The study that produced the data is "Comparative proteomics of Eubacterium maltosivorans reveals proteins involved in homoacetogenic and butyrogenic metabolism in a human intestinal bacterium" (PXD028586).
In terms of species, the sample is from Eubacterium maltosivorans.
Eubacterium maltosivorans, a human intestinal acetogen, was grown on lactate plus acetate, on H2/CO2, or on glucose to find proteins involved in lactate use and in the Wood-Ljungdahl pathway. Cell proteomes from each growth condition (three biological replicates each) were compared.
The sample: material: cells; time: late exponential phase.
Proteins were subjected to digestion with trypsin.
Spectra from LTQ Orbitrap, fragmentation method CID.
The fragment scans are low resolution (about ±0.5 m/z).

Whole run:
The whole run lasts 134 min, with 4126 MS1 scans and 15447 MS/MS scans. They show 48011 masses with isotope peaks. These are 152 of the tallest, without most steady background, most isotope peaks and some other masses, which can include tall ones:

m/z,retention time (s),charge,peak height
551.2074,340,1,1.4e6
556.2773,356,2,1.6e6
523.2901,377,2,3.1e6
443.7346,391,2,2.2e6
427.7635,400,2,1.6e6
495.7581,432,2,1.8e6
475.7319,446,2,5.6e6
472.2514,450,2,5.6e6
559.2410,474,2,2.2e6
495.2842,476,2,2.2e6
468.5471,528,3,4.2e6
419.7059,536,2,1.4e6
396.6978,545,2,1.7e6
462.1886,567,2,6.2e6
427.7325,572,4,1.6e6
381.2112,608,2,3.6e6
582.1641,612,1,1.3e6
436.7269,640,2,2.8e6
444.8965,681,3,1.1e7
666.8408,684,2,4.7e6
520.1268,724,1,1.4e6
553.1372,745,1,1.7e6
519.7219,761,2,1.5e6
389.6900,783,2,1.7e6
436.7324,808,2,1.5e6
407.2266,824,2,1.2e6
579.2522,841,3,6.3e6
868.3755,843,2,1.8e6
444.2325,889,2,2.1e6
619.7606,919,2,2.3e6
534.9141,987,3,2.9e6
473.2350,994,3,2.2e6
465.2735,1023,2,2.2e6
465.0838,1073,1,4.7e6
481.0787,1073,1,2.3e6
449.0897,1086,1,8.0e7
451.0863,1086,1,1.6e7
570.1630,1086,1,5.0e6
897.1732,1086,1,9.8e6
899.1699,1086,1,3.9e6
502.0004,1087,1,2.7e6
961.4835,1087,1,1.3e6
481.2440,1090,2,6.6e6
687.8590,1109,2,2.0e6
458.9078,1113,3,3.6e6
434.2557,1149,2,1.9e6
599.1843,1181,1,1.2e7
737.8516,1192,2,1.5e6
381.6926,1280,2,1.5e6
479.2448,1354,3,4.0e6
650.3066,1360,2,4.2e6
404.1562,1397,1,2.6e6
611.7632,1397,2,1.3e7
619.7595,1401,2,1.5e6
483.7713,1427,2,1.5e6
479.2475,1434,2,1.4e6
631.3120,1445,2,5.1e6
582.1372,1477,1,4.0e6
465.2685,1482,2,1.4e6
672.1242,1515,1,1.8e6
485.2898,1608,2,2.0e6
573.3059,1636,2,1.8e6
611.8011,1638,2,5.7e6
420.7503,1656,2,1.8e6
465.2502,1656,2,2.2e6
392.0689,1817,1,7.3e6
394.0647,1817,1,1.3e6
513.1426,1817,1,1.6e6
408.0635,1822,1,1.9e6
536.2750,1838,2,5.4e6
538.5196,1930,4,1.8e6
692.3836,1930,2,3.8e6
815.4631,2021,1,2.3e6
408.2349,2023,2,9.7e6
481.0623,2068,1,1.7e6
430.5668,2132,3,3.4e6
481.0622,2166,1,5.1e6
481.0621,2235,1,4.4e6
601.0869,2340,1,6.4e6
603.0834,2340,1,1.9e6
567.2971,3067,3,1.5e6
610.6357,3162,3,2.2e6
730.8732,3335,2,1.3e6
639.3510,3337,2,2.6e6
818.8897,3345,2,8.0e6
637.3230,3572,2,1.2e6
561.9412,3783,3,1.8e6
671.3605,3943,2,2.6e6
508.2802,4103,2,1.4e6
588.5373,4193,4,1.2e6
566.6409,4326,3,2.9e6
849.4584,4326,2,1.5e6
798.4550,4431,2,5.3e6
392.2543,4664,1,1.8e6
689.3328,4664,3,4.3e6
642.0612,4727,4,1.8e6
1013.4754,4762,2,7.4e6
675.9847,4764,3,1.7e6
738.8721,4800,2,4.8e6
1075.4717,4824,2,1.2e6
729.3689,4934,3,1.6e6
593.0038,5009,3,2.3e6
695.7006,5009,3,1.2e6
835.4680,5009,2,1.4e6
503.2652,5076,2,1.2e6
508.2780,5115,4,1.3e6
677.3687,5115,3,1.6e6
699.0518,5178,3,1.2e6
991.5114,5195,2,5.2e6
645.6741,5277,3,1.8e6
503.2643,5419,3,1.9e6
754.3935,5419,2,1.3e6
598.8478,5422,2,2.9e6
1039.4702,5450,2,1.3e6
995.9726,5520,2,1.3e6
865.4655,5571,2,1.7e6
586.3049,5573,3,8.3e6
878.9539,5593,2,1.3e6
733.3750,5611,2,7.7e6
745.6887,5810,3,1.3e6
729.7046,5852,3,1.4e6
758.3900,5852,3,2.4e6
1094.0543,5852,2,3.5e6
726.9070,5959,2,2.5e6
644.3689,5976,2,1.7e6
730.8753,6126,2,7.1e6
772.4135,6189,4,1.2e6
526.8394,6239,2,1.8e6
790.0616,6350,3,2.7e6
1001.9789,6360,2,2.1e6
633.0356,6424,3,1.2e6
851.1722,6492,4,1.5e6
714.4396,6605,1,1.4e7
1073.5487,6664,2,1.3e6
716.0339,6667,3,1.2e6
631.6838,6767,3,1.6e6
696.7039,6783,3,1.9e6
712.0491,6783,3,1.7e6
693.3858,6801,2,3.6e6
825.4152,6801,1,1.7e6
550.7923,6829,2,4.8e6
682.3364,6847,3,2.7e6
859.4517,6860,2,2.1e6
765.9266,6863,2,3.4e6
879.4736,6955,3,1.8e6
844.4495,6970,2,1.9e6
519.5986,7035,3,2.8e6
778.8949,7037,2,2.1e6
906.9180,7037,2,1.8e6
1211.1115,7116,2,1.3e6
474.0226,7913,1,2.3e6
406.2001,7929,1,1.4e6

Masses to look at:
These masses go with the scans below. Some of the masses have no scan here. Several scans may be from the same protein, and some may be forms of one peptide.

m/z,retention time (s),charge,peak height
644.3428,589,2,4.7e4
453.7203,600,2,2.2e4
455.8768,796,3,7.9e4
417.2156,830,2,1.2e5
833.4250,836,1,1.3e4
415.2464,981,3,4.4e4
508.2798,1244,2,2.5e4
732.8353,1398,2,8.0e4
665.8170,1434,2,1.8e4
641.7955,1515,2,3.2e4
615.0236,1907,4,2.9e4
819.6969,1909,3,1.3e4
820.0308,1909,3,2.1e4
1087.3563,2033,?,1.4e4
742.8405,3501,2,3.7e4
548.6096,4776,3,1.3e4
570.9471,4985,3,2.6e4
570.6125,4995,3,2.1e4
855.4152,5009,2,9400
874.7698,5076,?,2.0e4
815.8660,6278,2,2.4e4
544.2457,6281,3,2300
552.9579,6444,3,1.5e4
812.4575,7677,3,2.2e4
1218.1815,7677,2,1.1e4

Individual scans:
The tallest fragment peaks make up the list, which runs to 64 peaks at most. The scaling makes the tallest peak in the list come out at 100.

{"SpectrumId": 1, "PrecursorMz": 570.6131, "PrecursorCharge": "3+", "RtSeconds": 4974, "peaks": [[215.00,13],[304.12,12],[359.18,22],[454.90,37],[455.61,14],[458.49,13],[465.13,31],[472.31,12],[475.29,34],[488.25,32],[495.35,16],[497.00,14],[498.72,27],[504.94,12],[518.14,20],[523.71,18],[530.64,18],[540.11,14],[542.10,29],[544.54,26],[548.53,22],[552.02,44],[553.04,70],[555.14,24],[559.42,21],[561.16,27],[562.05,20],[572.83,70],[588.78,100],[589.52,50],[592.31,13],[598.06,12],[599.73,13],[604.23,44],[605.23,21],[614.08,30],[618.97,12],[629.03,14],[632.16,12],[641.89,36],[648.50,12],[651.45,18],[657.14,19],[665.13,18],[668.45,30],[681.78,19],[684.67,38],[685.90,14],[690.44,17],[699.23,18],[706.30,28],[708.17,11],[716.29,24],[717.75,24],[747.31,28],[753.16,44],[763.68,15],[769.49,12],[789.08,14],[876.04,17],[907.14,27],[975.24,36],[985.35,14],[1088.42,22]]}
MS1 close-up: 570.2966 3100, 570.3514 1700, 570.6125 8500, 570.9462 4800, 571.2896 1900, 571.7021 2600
Fragment matches:
- 475.29: y3 +NWR
- 604.23: y4 +E
- 542.10: y8²⁺
- 641.89: y10²⁺ +EA
- 706.30: y11²⁺ +Q
- 488.25: b9-H2O²⁺
- 605.23: y4 isotope
Assignment: EAVQEAHEVLENWR
Confidence in the match: 0.90

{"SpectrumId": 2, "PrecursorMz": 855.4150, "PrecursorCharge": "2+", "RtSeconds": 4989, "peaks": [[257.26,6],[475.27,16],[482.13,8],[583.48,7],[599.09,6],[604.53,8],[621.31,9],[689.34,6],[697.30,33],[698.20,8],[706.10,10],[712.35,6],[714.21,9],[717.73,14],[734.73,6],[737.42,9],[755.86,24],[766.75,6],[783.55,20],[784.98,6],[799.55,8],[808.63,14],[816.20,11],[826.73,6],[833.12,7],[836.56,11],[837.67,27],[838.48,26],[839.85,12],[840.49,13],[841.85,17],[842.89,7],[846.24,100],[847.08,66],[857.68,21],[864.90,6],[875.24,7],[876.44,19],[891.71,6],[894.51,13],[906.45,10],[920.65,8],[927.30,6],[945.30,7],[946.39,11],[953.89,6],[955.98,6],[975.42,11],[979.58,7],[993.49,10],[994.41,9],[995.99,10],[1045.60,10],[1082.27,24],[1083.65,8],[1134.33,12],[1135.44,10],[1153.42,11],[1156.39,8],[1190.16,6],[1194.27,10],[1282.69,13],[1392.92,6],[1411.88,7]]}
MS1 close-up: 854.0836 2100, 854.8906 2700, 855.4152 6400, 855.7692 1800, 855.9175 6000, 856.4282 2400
The same neutral mass as scan 1, at another charge and at about the same time. The peaks in common include that scan's y3, y4 and y11²⁺.
Fragment matches:
- 475.27: y3 +NWR
- 604.53: y4 +E
- 1153.42: y9
- 1282.69: y10 +E
- 706.10: y11²⁺ +Q
- 894.51: b8
- 993.49: b9 +V
- 799.55: y6-NH3
- 697.30: y11-H2O²⁺
- 876.44: b8-H2O
- 975.42: b9-H2O
- 737.42: a7
- 846.24: parent-H2O²⁺
Assignment: EAVQEAHEVLENWR
Confidence in the match: 0.99

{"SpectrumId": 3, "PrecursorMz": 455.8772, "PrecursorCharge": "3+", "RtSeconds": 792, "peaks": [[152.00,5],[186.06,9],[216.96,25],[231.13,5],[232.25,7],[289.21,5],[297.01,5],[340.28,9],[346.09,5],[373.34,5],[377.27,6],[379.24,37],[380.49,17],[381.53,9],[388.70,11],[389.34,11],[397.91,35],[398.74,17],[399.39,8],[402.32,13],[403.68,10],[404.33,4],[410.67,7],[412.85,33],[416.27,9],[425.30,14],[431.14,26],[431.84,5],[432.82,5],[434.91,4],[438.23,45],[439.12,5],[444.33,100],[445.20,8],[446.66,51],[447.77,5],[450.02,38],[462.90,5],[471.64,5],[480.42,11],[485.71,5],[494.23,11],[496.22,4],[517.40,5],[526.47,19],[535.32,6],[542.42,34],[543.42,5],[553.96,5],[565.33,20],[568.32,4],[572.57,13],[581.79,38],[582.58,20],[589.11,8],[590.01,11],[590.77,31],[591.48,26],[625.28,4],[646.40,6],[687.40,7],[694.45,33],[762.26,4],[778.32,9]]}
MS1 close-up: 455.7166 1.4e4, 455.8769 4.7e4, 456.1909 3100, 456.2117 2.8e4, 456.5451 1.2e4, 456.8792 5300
Fragment matches:
- 232.25: y2 +GR
- 379.24: y3 +F
- 542.42: y4 +Y
- 340.28: y5²⁺ +H
- 397.91: y6²⁺ +D
- 526.47: y8²⁺ +KE
- 590.77: y9²⁺ +E
- 186.06: b2 +GQ
- 572.57: b5 +EKE
- 687.40: b6 +D
- 412.85: b7²⁺ +H
- 494.23: b8²⁺ +Y
- 425.30: b4-H2O
- 450.02: parent-H2O³⁺
- 543.42: y4 isotope
Assignment: GQEKEDHYFGR
Confidence in the match: 0.99

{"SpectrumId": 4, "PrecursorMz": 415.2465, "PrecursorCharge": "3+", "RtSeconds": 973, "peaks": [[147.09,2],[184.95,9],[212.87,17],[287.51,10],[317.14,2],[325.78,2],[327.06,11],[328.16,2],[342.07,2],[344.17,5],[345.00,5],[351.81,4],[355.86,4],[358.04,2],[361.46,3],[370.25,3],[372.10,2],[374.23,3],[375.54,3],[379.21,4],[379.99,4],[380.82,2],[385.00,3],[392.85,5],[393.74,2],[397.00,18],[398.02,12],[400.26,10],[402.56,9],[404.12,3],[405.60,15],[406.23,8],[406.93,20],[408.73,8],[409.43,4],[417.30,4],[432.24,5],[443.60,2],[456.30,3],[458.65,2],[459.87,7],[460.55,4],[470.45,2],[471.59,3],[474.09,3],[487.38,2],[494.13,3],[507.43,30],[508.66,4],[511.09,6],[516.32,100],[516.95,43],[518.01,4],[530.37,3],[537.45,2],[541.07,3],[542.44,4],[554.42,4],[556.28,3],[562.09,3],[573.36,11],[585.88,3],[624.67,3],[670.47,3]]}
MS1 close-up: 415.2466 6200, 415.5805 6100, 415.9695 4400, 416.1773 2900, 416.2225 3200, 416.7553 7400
Fragment matches:
- 147.09: y1 +K
- 516.32: y4 +KIK
- 573.36: y5 +G
- 287.51: y5²⁺
- 402.56: y7²⁺ +DD
- 212.87: b2 +VL
- 507.43: y9-H2O²⁺
- 327.06: b6-H2O²⁺
Assignment: VLIDDDGKIKK
Confidence in the match: 0.98

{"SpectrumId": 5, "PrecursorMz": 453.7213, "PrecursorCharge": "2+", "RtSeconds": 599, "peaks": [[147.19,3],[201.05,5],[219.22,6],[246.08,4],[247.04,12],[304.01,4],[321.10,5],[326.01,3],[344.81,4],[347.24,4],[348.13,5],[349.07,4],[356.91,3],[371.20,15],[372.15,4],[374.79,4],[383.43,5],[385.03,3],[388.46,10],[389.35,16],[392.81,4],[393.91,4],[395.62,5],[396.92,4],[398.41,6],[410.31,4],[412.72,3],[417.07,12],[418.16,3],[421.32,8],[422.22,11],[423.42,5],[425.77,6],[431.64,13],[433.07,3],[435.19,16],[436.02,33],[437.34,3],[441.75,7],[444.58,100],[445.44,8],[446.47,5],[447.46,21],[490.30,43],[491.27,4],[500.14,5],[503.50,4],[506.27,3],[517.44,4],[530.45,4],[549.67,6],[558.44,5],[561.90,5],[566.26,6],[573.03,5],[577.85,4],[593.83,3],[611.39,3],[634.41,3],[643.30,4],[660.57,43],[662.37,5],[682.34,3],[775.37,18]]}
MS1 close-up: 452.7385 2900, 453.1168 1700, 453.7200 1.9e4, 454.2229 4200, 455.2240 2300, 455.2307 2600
Fragment matches:
- 147.19: y1 +K
- 389.35: y3 +NQ
- 490.30: y4 +T
- 660.57: y6 +GI
- 775.37: y7 +D
- 388.46: y7²⁺
- 247.04: b2 +MD
- 304.01: b3 +G
- 417.07: b4 +I
- 371.20: y3-H2O
- 643.30: y6-NH3
- 500.14: b5-H2O
- 444.58: parent-H2O²⁺
- 418.16: b4 isotope
- 491.27: y4 isotope
Assignment: MDGITNQK
Confidence in the match: 0.98

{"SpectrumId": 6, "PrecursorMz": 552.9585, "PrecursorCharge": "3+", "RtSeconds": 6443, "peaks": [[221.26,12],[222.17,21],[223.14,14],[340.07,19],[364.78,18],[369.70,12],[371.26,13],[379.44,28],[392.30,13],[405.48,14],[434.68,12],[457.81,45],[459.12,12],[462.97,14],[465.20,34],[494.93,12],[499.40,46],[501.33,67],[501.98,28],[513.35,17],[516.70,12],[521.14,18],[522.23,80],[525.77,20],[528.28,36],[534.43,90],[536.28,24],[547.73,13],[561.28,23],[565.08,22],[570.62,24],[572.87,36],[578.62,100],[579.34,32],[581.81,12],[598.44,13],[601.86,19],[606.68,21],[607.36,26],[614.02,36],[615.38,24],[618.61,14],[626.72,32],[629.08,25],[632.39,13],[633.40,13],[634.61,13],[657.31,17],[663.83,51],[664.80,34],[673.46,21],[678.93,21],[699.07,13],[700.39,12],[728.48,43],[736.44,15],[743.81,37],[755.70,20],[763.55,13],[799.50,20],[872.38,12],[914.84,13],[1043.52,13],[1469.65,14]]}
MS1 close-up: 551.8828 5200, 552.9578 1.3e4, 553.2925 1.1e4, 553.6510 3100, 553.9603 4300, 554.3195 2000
Fragment matches:
- 501.33: y5
- 743.81: y7 +EL
- 465.20: y8²⁺ +W
- 615.38: b5
- 728.48: b6 +L
- 364.78: b6²⁺
- 457.81: b7²⁺ +W
- 1043.52: b8 +E
- 578.62: b9²⁺ +L
- 607.36: b10²⁺ +G
- 663.83: b11²⁺ +I
- 522.23: y9²⁺ or b8²⁺
- 598.44: b5-NH3 or b10-H2O²⁺
Assignment: DVDRELWELGIPSK
Confidence in the match: 0.99

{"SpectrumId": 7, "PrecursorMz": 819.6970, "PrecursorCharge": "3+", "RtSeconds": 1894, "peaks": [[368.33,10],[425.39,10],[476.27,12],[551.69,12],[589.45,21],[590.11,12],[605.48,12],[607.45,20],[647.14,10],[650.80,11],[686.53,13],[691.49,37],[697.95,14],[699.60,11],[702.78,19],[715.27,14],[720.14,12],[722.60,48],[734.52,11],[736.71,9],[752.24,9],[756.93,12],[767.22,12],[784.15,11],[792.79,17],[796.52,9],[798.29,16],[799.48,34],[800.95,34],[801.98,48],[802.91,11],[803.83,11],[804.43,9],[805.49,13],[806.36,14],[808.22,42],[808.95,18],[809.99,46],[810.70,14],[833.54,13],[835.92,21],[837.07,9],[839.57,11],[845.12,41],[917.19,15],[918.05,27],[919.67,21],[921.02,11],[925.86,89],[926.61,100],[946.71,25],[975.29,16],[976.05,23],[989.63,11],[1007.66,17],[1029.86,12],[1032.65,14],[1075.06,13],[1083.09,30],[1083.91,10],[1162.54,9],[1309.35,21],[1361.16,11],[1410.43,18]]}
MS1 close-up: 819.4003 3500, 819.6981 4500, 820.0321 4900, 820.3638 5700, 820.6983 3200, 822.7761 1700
Fragment matches:
- 368.33: y6²⁺
- 425.39: y7²⁺ +N
- 589.45: y10²⁺ +NVD
- 686.53: y12²⁺ +GH
- 800.95: y14²⁺ +ND
- 925.86: y16²⁺ +YS
- 975.29: y17²⁺ +V
- 650.80: y17³⁺
- 1032.65: y18²⁺ +N
- 1083.09: y19²⁺ +T
- 722.60: y19³⁺
- 607.45: b5
- 697.95: b12²⁺
- 752.24: b6-H2O
Assignment: EYTNVYSNDGHNVDNAETMKR
Confidence in the match: 0.99

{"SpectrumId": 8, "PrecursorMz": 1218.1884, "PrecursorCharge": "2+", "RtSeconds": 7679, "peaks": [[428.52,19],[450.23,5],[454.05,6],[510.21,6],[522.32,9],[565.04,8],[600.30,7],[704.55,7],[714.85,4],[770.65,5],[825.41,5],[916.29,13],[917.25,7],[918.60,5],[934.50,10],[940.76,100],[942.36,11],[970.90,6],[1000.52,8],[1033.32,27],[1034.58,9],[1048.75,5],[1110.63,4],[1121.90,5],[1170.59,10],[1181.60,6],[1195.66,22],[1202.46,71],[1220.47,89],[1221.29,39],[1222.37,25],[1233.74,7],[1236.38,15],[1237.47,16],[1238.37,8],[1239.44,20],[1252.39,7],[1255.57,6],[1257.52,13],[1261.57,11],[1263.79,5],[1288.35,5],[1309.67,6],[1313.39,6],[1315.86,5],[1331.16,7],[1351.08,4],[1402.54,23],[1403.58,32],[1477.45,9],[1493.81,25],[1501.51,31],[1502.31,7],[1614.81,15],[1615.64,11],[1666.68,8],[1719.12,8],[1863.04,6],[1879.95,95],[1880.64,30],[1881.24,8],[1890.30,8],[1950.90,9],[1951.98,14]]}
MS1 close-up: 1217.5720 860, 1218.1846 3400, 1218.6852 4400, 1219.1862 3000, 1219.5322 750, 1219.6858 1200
Fragment matches:
- 942.36: y9
- 1202.46: y11 +FL
- 1315.86: y12 +I
- 1402.54: y13 +S
- 1501.51: y14 +V
- 1614.81: y15 +I
- 1879.95: y18 +PPA
- 940.76: y18²⁺
- 1950.90: y19 +A
- 934.50: b10
- 1033.32: b11 +V
- 1233.74: b13 +SI
- 1493.81: b15 +FL
- 1863.04: y18-NH3
- 916.29: b10-H2O
- 1615.64: y15 isotope
Assignment: LGANEAPPAIVSIFLGDQLTPALK
Confidence in the match: 0.90

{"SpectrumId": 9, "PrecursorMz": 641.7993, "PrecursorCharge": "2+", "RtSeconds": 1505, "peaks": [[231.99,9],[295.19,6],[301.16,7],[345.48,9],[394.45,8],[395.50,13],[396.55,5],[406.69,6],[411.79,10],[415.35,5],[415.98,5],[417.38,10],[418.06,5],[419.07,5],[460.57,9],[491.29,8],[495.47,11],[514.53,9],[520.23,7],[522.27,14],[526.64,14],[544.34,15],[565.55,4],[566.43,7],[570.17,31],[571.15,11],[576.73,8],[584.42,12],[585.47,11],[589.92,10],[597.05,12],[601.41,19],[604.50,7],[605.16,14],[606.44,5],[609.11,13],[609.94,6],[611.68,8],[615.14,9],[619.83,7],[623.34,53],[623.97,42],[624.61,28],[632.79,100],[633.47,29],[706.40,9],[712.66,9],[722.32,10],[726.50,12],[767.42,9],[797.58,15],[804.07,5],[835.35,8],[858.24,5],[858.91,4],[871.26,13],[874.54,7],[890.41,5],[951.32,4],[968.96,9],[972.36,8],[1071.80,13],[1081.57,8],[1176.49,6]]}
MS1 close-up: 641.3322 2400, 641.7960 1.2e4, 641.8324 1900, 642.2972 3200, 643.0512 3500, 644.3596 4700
Fragment matches:
- 395.50: y3 +YGR
- 526.64: y4 +M
- 726.50: y6 +TV
- 797.58: y7 +A
- 632.79: parent-H2O²⁺
Assignment: QGGADGATVMYGR
Confidence in the match: 0.98

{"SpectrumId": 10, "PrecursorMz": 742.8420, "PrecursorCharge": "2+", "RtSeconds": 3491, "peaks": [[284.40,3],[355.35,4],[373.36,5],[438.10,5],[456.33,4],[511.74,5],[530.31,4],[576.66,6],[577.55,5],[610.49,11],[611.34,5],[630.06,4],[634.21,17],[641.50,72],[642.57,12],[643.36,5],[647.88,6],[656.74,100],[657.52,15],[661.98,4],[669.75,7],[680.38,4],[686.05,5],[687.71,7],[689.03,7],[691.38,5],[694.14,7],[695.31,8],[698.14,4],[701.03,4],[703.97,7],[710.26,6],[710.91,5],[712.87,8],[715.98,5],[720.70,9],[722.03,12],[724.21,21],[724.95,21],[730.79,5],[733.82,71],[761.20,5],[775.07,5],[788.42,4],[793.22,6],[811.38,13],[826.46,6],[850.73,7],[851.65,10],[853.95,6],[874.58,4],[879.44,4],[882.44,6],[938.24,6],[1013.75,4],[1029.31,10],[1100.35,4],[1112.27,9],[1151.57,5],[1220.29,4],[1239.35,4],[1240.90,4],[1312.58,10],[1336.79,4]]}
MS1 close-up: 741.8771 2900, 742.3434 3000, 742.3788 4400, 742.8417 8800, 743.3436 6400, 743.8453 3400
Fragment matches:
- 710.26: y5
- 811.38: y6 +T
- 882.44: y7 +A
- 1029.31: y8 +F
- 1100.35: y9 +A
- 1312.58: y11 +PD
- 656.74: y11²⁺
- 456.33: b5
- 938.24: b9
- 1112.27: b10 +C[+71.0371]
- 793.22: y6-H2O
- 438.10: b5-H2O
- 733.82: parent-H2O²⁺
Assignment: ATPDAFATYC[+71.0371]EPK
Confidence in the match: 0.99

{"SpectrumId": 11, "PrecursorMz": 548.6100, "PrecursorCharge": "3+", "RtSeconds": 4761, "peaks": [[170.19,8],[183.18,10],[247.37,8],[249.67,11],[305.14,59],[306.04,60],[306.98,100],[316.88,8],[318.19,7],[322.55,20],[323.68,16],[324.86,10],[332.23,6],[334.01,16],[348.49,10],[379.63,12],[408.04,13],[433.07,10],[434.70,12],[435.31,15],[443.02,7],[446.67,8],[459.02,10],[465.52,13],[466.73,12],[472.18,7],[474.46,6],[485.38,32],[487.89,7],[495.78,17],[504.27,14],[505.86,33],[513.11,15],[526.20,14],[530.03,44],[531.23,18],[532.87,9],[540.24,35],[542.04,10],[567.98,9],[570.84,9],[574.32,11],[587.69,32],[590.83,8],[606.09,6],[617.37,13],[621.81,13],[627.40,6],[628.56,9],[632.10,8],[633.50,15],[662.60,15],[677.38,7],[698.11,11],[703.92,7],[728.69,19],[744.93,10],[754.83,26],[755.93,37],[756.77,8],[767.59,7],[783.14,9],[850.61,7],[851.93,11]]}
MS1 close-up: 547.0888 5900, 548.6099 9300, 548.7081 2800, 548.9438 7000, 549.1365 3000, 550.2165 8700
Fragment matches: none
Assignment: none found

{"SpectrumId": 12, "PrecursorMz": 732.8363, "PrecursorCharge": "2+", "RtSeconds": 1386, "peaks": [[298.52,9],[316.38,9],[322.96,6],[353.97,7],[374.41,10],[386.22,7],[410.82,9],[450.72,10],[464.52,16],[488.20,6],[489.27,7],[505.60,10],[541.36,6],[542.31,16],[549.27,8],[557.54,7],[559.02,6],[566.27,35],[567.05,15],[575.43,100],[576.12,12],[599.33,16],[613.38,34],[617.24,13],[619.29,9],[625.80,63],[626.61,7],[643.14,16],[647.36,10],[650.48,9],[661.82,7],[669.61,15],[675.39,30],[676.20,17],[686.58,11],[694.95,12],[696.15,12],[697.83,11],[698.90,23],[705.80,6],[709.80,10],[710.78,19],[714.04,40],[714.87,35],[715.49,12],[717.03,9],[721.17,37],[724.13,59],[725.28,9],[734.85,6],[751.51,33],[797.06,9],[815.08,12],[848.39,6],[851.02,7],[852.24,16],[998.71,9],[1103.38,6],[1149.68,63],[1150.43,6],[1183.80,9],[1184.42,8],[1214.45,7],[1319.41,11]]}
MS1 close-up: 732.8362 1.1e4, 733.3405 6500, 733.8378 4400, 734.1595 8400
Fragment matches:
- 464.52: y3 +C[+71.0371]DR
- 650.48: y5 +SV
- 751.51: y6 +T
- 852.24: y7 +T
- 1149.68: y10 +PEA
- 575.43: y10²⁺
- 625.80: y11²⁺ +T
- 675.39: y12²⁺ +V
- 316.38: b3 +DVT
- 542.31: b5 +PE
- 613.38: b6 +A
- 724.13: parent-H2O²⁺
Assignment: DVTPEATTSVC[+71.0371]DR
Confidence in the match: 0.99

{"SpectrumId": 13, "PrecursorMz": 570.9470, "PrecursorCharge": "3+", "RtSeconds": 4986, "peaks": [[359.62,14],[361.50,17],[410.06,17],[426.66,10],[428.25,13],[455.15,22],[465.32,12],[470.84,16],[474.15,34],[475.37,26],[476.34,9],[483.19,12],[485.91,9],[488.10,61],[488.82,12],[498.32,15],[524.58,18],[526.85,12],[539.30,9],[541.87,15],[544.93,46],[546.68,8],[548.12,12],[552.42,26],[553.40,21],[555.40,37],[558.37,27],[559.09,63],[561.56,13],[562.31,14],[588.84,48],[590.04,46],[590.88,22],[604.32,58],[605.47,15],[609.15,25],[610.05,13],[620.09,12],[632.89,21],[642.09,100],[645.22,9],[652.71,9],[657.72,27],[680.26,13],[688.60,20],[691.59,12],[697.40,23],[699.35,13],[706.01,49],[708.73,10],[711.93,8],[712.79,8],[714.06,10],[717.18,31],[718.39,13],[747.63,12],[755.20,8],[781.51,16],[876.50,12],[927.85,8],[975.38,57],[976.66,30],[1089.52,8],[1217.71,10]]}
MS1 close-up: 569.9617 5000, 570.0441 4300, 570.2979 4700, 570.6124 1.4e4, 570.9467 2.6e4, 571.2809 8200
Fragment matches:
- 604.32: y4
- 717.18: y5 +L
- 541.87: y8²⁺ +HEV
- 642.09: y10²⁺ +EA
- 706.01: y11²⁺ +Q
- 755.20: y12²⁺ +V
- 428.25: b4
- 699.35: y5-H2O
- 539.30: b5-H2O
- 544.93: b10-H2O²⁺
- 605.47: y4 isotope
Assignment: EAVQEAHEVLENWR with an M+1 precursor
Confidence in the match: 0.99

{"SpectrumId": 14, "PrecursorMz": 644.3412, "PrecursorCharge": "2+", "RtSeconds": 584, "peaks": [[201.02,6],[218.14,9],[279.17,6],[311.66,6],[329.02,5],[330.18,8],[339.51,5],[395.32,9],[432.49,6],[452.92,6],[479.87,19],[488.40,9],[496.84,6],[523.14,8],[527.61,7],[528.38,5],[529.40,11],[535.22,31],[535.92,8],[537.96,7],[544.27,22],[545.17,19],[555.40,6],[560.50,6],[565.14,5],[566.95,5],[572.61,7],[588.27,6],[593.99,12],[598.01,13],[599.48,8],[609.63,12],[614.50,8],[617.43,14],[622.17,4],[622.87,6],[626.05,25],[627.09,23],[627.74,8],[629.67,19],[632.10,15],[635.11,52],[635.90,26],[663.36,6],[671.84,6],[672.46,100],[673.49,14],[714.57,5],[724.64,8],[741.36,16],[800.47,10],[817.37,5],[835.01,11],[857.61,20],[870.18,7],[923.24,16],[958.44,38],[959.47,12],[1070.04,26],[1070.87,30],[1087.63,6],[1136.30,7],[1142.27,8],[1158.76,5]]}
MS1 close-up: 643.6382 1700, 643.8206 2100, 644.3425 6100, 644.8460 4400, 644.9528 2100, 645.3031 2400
Fragment matches:
- 218.14: y2 +AK
- 672.46: y6
- 800.47: y7 +K
- 857.61: y8 +G
- 958.44: y9 +T
- 479.87: y9²⁺
- 1087.63: y10 +E
- 544.27: y10²⁺
- 488.40: b5
- 1070.87: b10
- 599.48: b6-NH3
- 635.11: parent-H2O²⁺
- 673.49: y6 isotope
- 959.47: y9 isotope
Assignment: SLETGKPVEEAK
Confidence in the match: 0.99

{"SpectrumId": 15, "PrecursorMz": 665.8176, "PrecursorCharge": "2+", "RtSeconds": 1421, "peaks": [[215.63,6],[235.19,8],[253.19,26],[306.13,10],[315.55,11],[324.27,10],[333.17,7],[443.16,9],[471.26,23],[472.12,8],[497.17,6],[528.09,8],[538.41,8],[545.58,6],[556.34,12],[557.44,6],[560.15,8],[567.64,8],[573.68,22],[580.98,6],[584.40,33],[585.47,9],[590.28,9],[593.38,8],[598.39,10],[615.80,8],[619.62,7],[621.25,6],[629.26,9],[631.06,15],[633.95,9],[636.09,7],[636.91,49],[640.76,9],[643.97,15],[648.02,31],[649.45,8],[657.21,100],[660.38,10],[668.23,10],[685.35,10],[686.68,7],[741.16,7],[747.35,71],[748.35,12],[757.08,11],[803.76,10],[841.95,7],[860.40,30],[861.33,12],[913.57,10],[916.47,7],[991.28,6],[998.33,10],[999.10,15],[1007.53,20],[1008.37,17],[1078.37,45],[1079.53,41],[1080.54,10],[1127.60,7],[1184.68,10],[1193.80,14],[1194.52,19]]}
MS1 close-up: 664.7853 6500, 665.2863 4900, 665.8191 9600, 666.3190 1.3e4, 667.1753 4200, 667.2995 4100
Fragment matches:
- 333.17: y3 +EGK
- 660.38: y6 +PTE
- 747.35: y7 +S
- 860.40: y8 +I
- 1007.53: y9 +F
- 1078.37: y10 +A
- 1193.80: y11 +D
- 253.19: b2 +HD
- 324.27: b3 +A
- 471.26: b4 +F
- 584.40: b5 +I
- 998.33: b9
- 1127.60: b10 +E
- 1184.68: b11 +G
- 235.19: b2-H2O
- 306.13: b3-H2O
- 443.16: a4
- 556.34: a5
- 657.21: parent-H2O²⁺
- 472.12: b4 isotope
- 585.47: b5 isotope
- 748.35: y7 isotope
- 861.33: y8 isotope
Assignment: HDAFISPTEEGK
Confidence in the match: 0.99

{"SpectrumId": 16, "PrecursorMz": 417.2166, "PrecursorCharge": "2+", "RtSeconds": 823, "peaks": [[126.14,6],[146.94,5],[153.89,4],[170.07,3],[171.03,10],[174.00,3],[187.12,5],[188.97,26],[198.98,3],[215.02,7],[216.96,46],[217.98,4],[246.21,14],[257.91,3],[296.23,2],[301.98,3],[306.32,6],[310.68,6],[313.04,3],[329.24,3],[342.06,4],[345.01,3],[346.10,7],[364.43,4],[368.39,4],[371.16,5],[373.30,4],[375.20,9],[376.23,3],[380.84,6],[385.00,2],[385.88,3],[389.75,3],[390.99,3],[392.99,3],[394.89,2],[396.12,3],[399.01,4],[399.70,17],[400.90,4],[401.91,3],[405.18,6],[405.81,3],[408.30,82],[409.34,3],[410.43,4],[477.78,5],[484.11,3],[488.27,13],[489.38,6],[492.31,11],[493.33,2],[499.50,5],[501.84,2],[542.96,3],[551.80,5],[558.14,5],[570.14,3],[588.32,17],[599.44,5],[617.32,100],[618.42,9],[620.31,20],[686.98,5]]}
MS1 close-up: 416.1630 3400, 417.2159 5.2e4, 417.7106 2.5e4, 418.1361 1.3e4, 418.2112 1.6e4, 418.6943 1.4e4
Fragment matches:
- 246.21: y2 +VK
- 375.20: y3 +E
- 488.27: y4 +L
- 617.32: y5 +E
- 216.96: b2 +SE
- 346.10: b3 +E
- 588.32: b5 +LE
- 198.98: b2-H2O
- 188.97: a2
- 408.30: parent-H2O²⁺
- 376.23: y3 isotope
- 618.42: y5 isotope
Assignment: SEELEVK
Confidence in the match: 0.99

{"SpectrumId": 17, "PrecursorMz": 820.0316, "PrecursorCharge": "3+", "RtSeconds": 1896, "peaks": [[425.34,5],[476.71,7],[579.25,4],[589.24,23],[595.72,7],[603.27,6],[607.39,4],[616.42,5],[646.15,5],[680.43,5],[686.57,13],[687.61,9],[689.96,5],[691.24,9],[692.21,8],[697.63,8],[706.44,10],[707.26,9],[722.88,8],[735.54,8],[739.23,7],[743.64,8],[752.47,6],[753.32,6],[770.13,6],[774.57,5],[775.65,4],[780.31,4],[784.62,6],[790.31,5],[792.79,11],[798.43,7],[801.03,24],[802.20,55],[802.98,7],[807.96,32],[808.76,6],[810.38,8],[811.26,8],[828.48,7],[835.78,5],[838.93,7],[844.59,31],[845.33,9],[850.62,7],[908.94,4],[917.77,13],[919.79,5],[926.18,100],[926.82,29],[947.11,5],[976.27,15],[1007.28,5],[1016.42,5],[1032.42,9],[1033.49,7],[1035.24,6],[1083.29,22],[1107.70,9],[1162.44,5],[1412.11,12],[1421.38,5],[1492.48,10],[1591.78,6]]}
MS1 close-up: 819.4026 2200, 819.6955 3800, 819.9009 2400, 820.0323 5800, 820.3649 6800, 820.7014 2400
Fragment matches:
- 425.34: y7²⁺
- 686.57: y12²⁺
- 801.03: y14²⁺ +ND
- 844.59: y15²⁺ +S
- 926.18: y16²⁺ +Y
- 1032.42: y18²⁺ +NV
- 1083.29: y19²⁺ +T
- 607.39: b5
- 697.63: b12²⁺
- 752.47: b6-H2O
- 753.32: b6-NH3
- 579.25: a5
- 589.24: y10²⁺ or b5-H2O
- 735.54: y6 or y13-NH3²⁺
Assignment: EYTNVYSNDGHNVDNAETMKR with an M+1 precursor
Confidence in the match: 0.90

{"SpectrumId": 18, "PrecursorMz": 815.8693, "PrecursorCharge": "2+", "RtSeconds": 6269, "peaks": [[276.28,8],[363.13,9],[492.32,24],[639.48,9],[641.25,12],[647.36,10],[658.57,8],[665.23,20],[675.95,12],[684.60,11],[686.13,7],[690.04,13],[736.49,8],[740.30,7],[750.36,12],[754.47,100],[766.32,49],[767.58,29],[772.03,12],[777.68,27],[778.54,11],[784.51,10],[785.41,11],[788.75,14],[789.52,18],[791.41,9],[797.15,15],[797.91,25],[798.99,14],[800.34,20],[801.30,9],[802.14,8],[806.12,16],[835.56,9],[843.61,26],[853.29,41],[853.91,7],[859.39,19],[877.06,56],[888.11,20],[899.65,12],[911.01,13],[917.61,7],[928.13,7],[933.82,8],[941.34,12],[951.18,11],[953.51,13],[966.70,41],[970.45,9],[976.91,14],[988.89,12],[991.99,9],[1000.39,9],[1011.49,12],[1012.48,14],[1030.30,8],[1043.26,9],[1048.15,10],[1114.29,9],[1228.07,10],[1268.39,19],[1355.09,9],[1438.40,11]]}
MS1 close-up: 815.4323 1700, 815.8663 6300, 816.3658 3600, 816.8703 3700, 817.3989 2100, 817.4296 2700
Fragment matches:
- 276.28: y2 +TR
- 363.13: y3 +S
- 492.32: y4 +E
- 639.48: y5 +F
- 754.47: y6 +D
- 853.29: y7 +V
- 966.70: y8 +L
- 641.25: y11²⁺ +DAE
- 665.23: b6
- 877.06: b8 +LV
- 1268.39: b11 +DFE
- 736.49: y6-H2O
- 647.36: b6-H2O
- 859.39: b8-H2O
Assignment: DFSDAELVDFESTR
Confidence in the match: 0.99

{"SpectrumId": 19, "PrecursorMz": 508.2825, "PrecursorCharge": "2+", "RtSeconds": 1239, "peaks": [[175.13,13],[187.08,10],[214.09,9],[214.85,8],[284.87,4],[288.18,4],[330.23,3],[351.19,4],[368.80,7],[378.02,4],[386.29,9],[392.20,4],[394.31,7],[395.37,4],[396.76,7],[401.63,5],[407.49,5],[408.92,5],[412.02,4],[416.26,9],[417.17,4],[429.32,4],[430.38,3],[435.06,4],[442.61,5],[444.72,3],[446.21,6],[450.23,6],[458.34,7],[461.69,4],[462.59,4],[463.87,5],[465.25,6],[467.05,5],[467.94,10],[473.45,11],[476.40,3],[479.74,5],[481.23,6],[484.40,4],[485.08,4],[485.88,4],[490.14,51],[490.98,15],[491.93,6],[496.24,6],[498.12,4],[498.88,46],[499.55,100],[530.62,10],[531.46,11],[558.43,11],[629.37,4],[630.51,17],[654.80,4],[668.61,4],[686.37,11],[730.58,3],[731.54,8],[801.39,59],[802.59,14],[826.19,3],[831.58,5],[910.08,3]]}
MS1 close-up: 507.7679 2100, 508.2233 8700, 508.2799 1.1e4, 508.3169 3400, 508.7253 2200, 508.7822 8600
Fragment matches:
- 175.13: y1 +R
- 531.46: y4 +ENI
- 630.51: y5 +V
- 731.54: y6 +T
- 802.59: y7 +A
- 214.09: b2 +VN
- 386.29: b4 +AT
- 499.55: parent-H2O²⁺
Assignment: VNATVENIR
Confidence in the match: 0.99

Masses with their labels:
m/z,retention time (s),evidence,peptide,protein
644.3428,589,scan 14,SLETGKPVEEAK,Glutamine synthetase type III (A0A4P9C8H7)
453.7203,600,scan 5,MDGITNQK,Uncharacterized protein (A0A4P9C9P0)
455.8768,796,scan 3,GQEKEDHYFGR,Glutamine synthetase type III (A0A4P9C8H7)
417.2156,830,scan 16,SEELEVK,Glutamine synthetase type III (A0A4P9C8H7)
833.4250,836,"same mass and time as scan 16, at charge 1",SEELEVK,Glutamine synthetase type III (A0A4P9C8H7)
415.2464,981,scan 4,VLIDDDGKIKK,Dihydroorotase (A0A4P9CAL4)
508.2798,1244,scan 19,VNATVENIR,Uncharacterized protein (A0A4P9C9P0)
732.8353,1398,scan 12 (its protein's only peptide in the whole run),DVTPEATTSVC[+71.0371]DR,MogA/MoaB family molybdenum cofactor biosynthesis protein (A0A4P9C691) (rests on one peptide)
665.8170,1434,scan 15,HDAFISPTEEGK,Glutamine synthetase type III (A0A4P9C8H7)
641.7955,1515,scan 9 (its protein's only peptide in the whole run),QGGADGATVMYGR,P-II family nitrogen regulator (A0A4P9CBT1) (rests on one peptide)
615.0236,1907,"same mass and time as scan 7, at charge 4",EYTNVYSNDGHNVDNAETMKR,Dihydroorotase (A0A4P9CAL4)
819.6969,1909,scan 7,EYTNVYSNDGHNVDNAETMKR,Dihydroorotase (A0A4P9CAL4)
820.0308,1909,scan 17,EYTNVYSNDGHNVDNAETMKR with an M+1 precursor,Dihydroorotase (A0A4P9CAL4)
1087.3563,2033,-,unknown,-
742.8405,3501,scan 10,ATPDAFATYC[+71.0371]EPK,Glutamine synthetase type III (A0A4P9C8H7)
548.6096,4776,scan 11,unknown,-
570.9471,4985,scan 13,EAVQEAHEVLENWR with an M+1 precursor,Uncharacterized protein (A0A4P9C9P0)
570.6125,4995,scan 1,EAVQEAHEVLENWR,Uncharacterized protein (A0A4P9C9P0)
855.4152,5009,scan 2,EAVQEAHEVLENWR,Uncharacterized protein (A0A4P9C9P0)
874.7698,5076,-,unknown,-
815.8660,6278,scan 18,DFSDAELVDFESTR,Dihydroorotase (A0A4P9CAL4)
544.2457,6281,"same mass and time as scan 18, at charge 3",DFSDAELVDFESTR,Dihydroorotase (A0A4P9CAL4)
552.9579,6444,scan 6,DVDRELWELGIPSK,Glutamine synthetase type III (A0A4P9C8H7)
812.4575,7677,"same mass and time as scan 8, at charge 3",LGANEAPPAIVSIFLGDQLTPALK,Glutamine synthetase type III (A0A4P9C8H7)
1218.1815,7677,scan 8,LGANEAPPAIVSIFLGDQLTPALK,Glutamine synthetase type III (A0A4P9C8H7)

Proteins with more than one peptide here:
- Scans 1, 2, 5, 13 and 19: 3 peptides of Uncharacterized protein (CPZ25_008680, A0A4P9C9P0). These scans cover residues 1-8 and 87-109 of its 116 residues.
- Scans 3, 6, 8, 10, 14, 15 and 16: 7 peptides of Glutamine synthetase type III (CPZ25_011230, A0A4P9C8H7). These scans cover residues 2-8, 89-100, 235-245, 256-269, 387-422 and 538-550 of its 706 residues.
- Scans 4, 7, 17 and 18: 3 peptides of Dihydroorotase (CPZ25_011060, A0A4P9CAL4). These scans cover residues 21-31 and 131-165 of its 390 residues.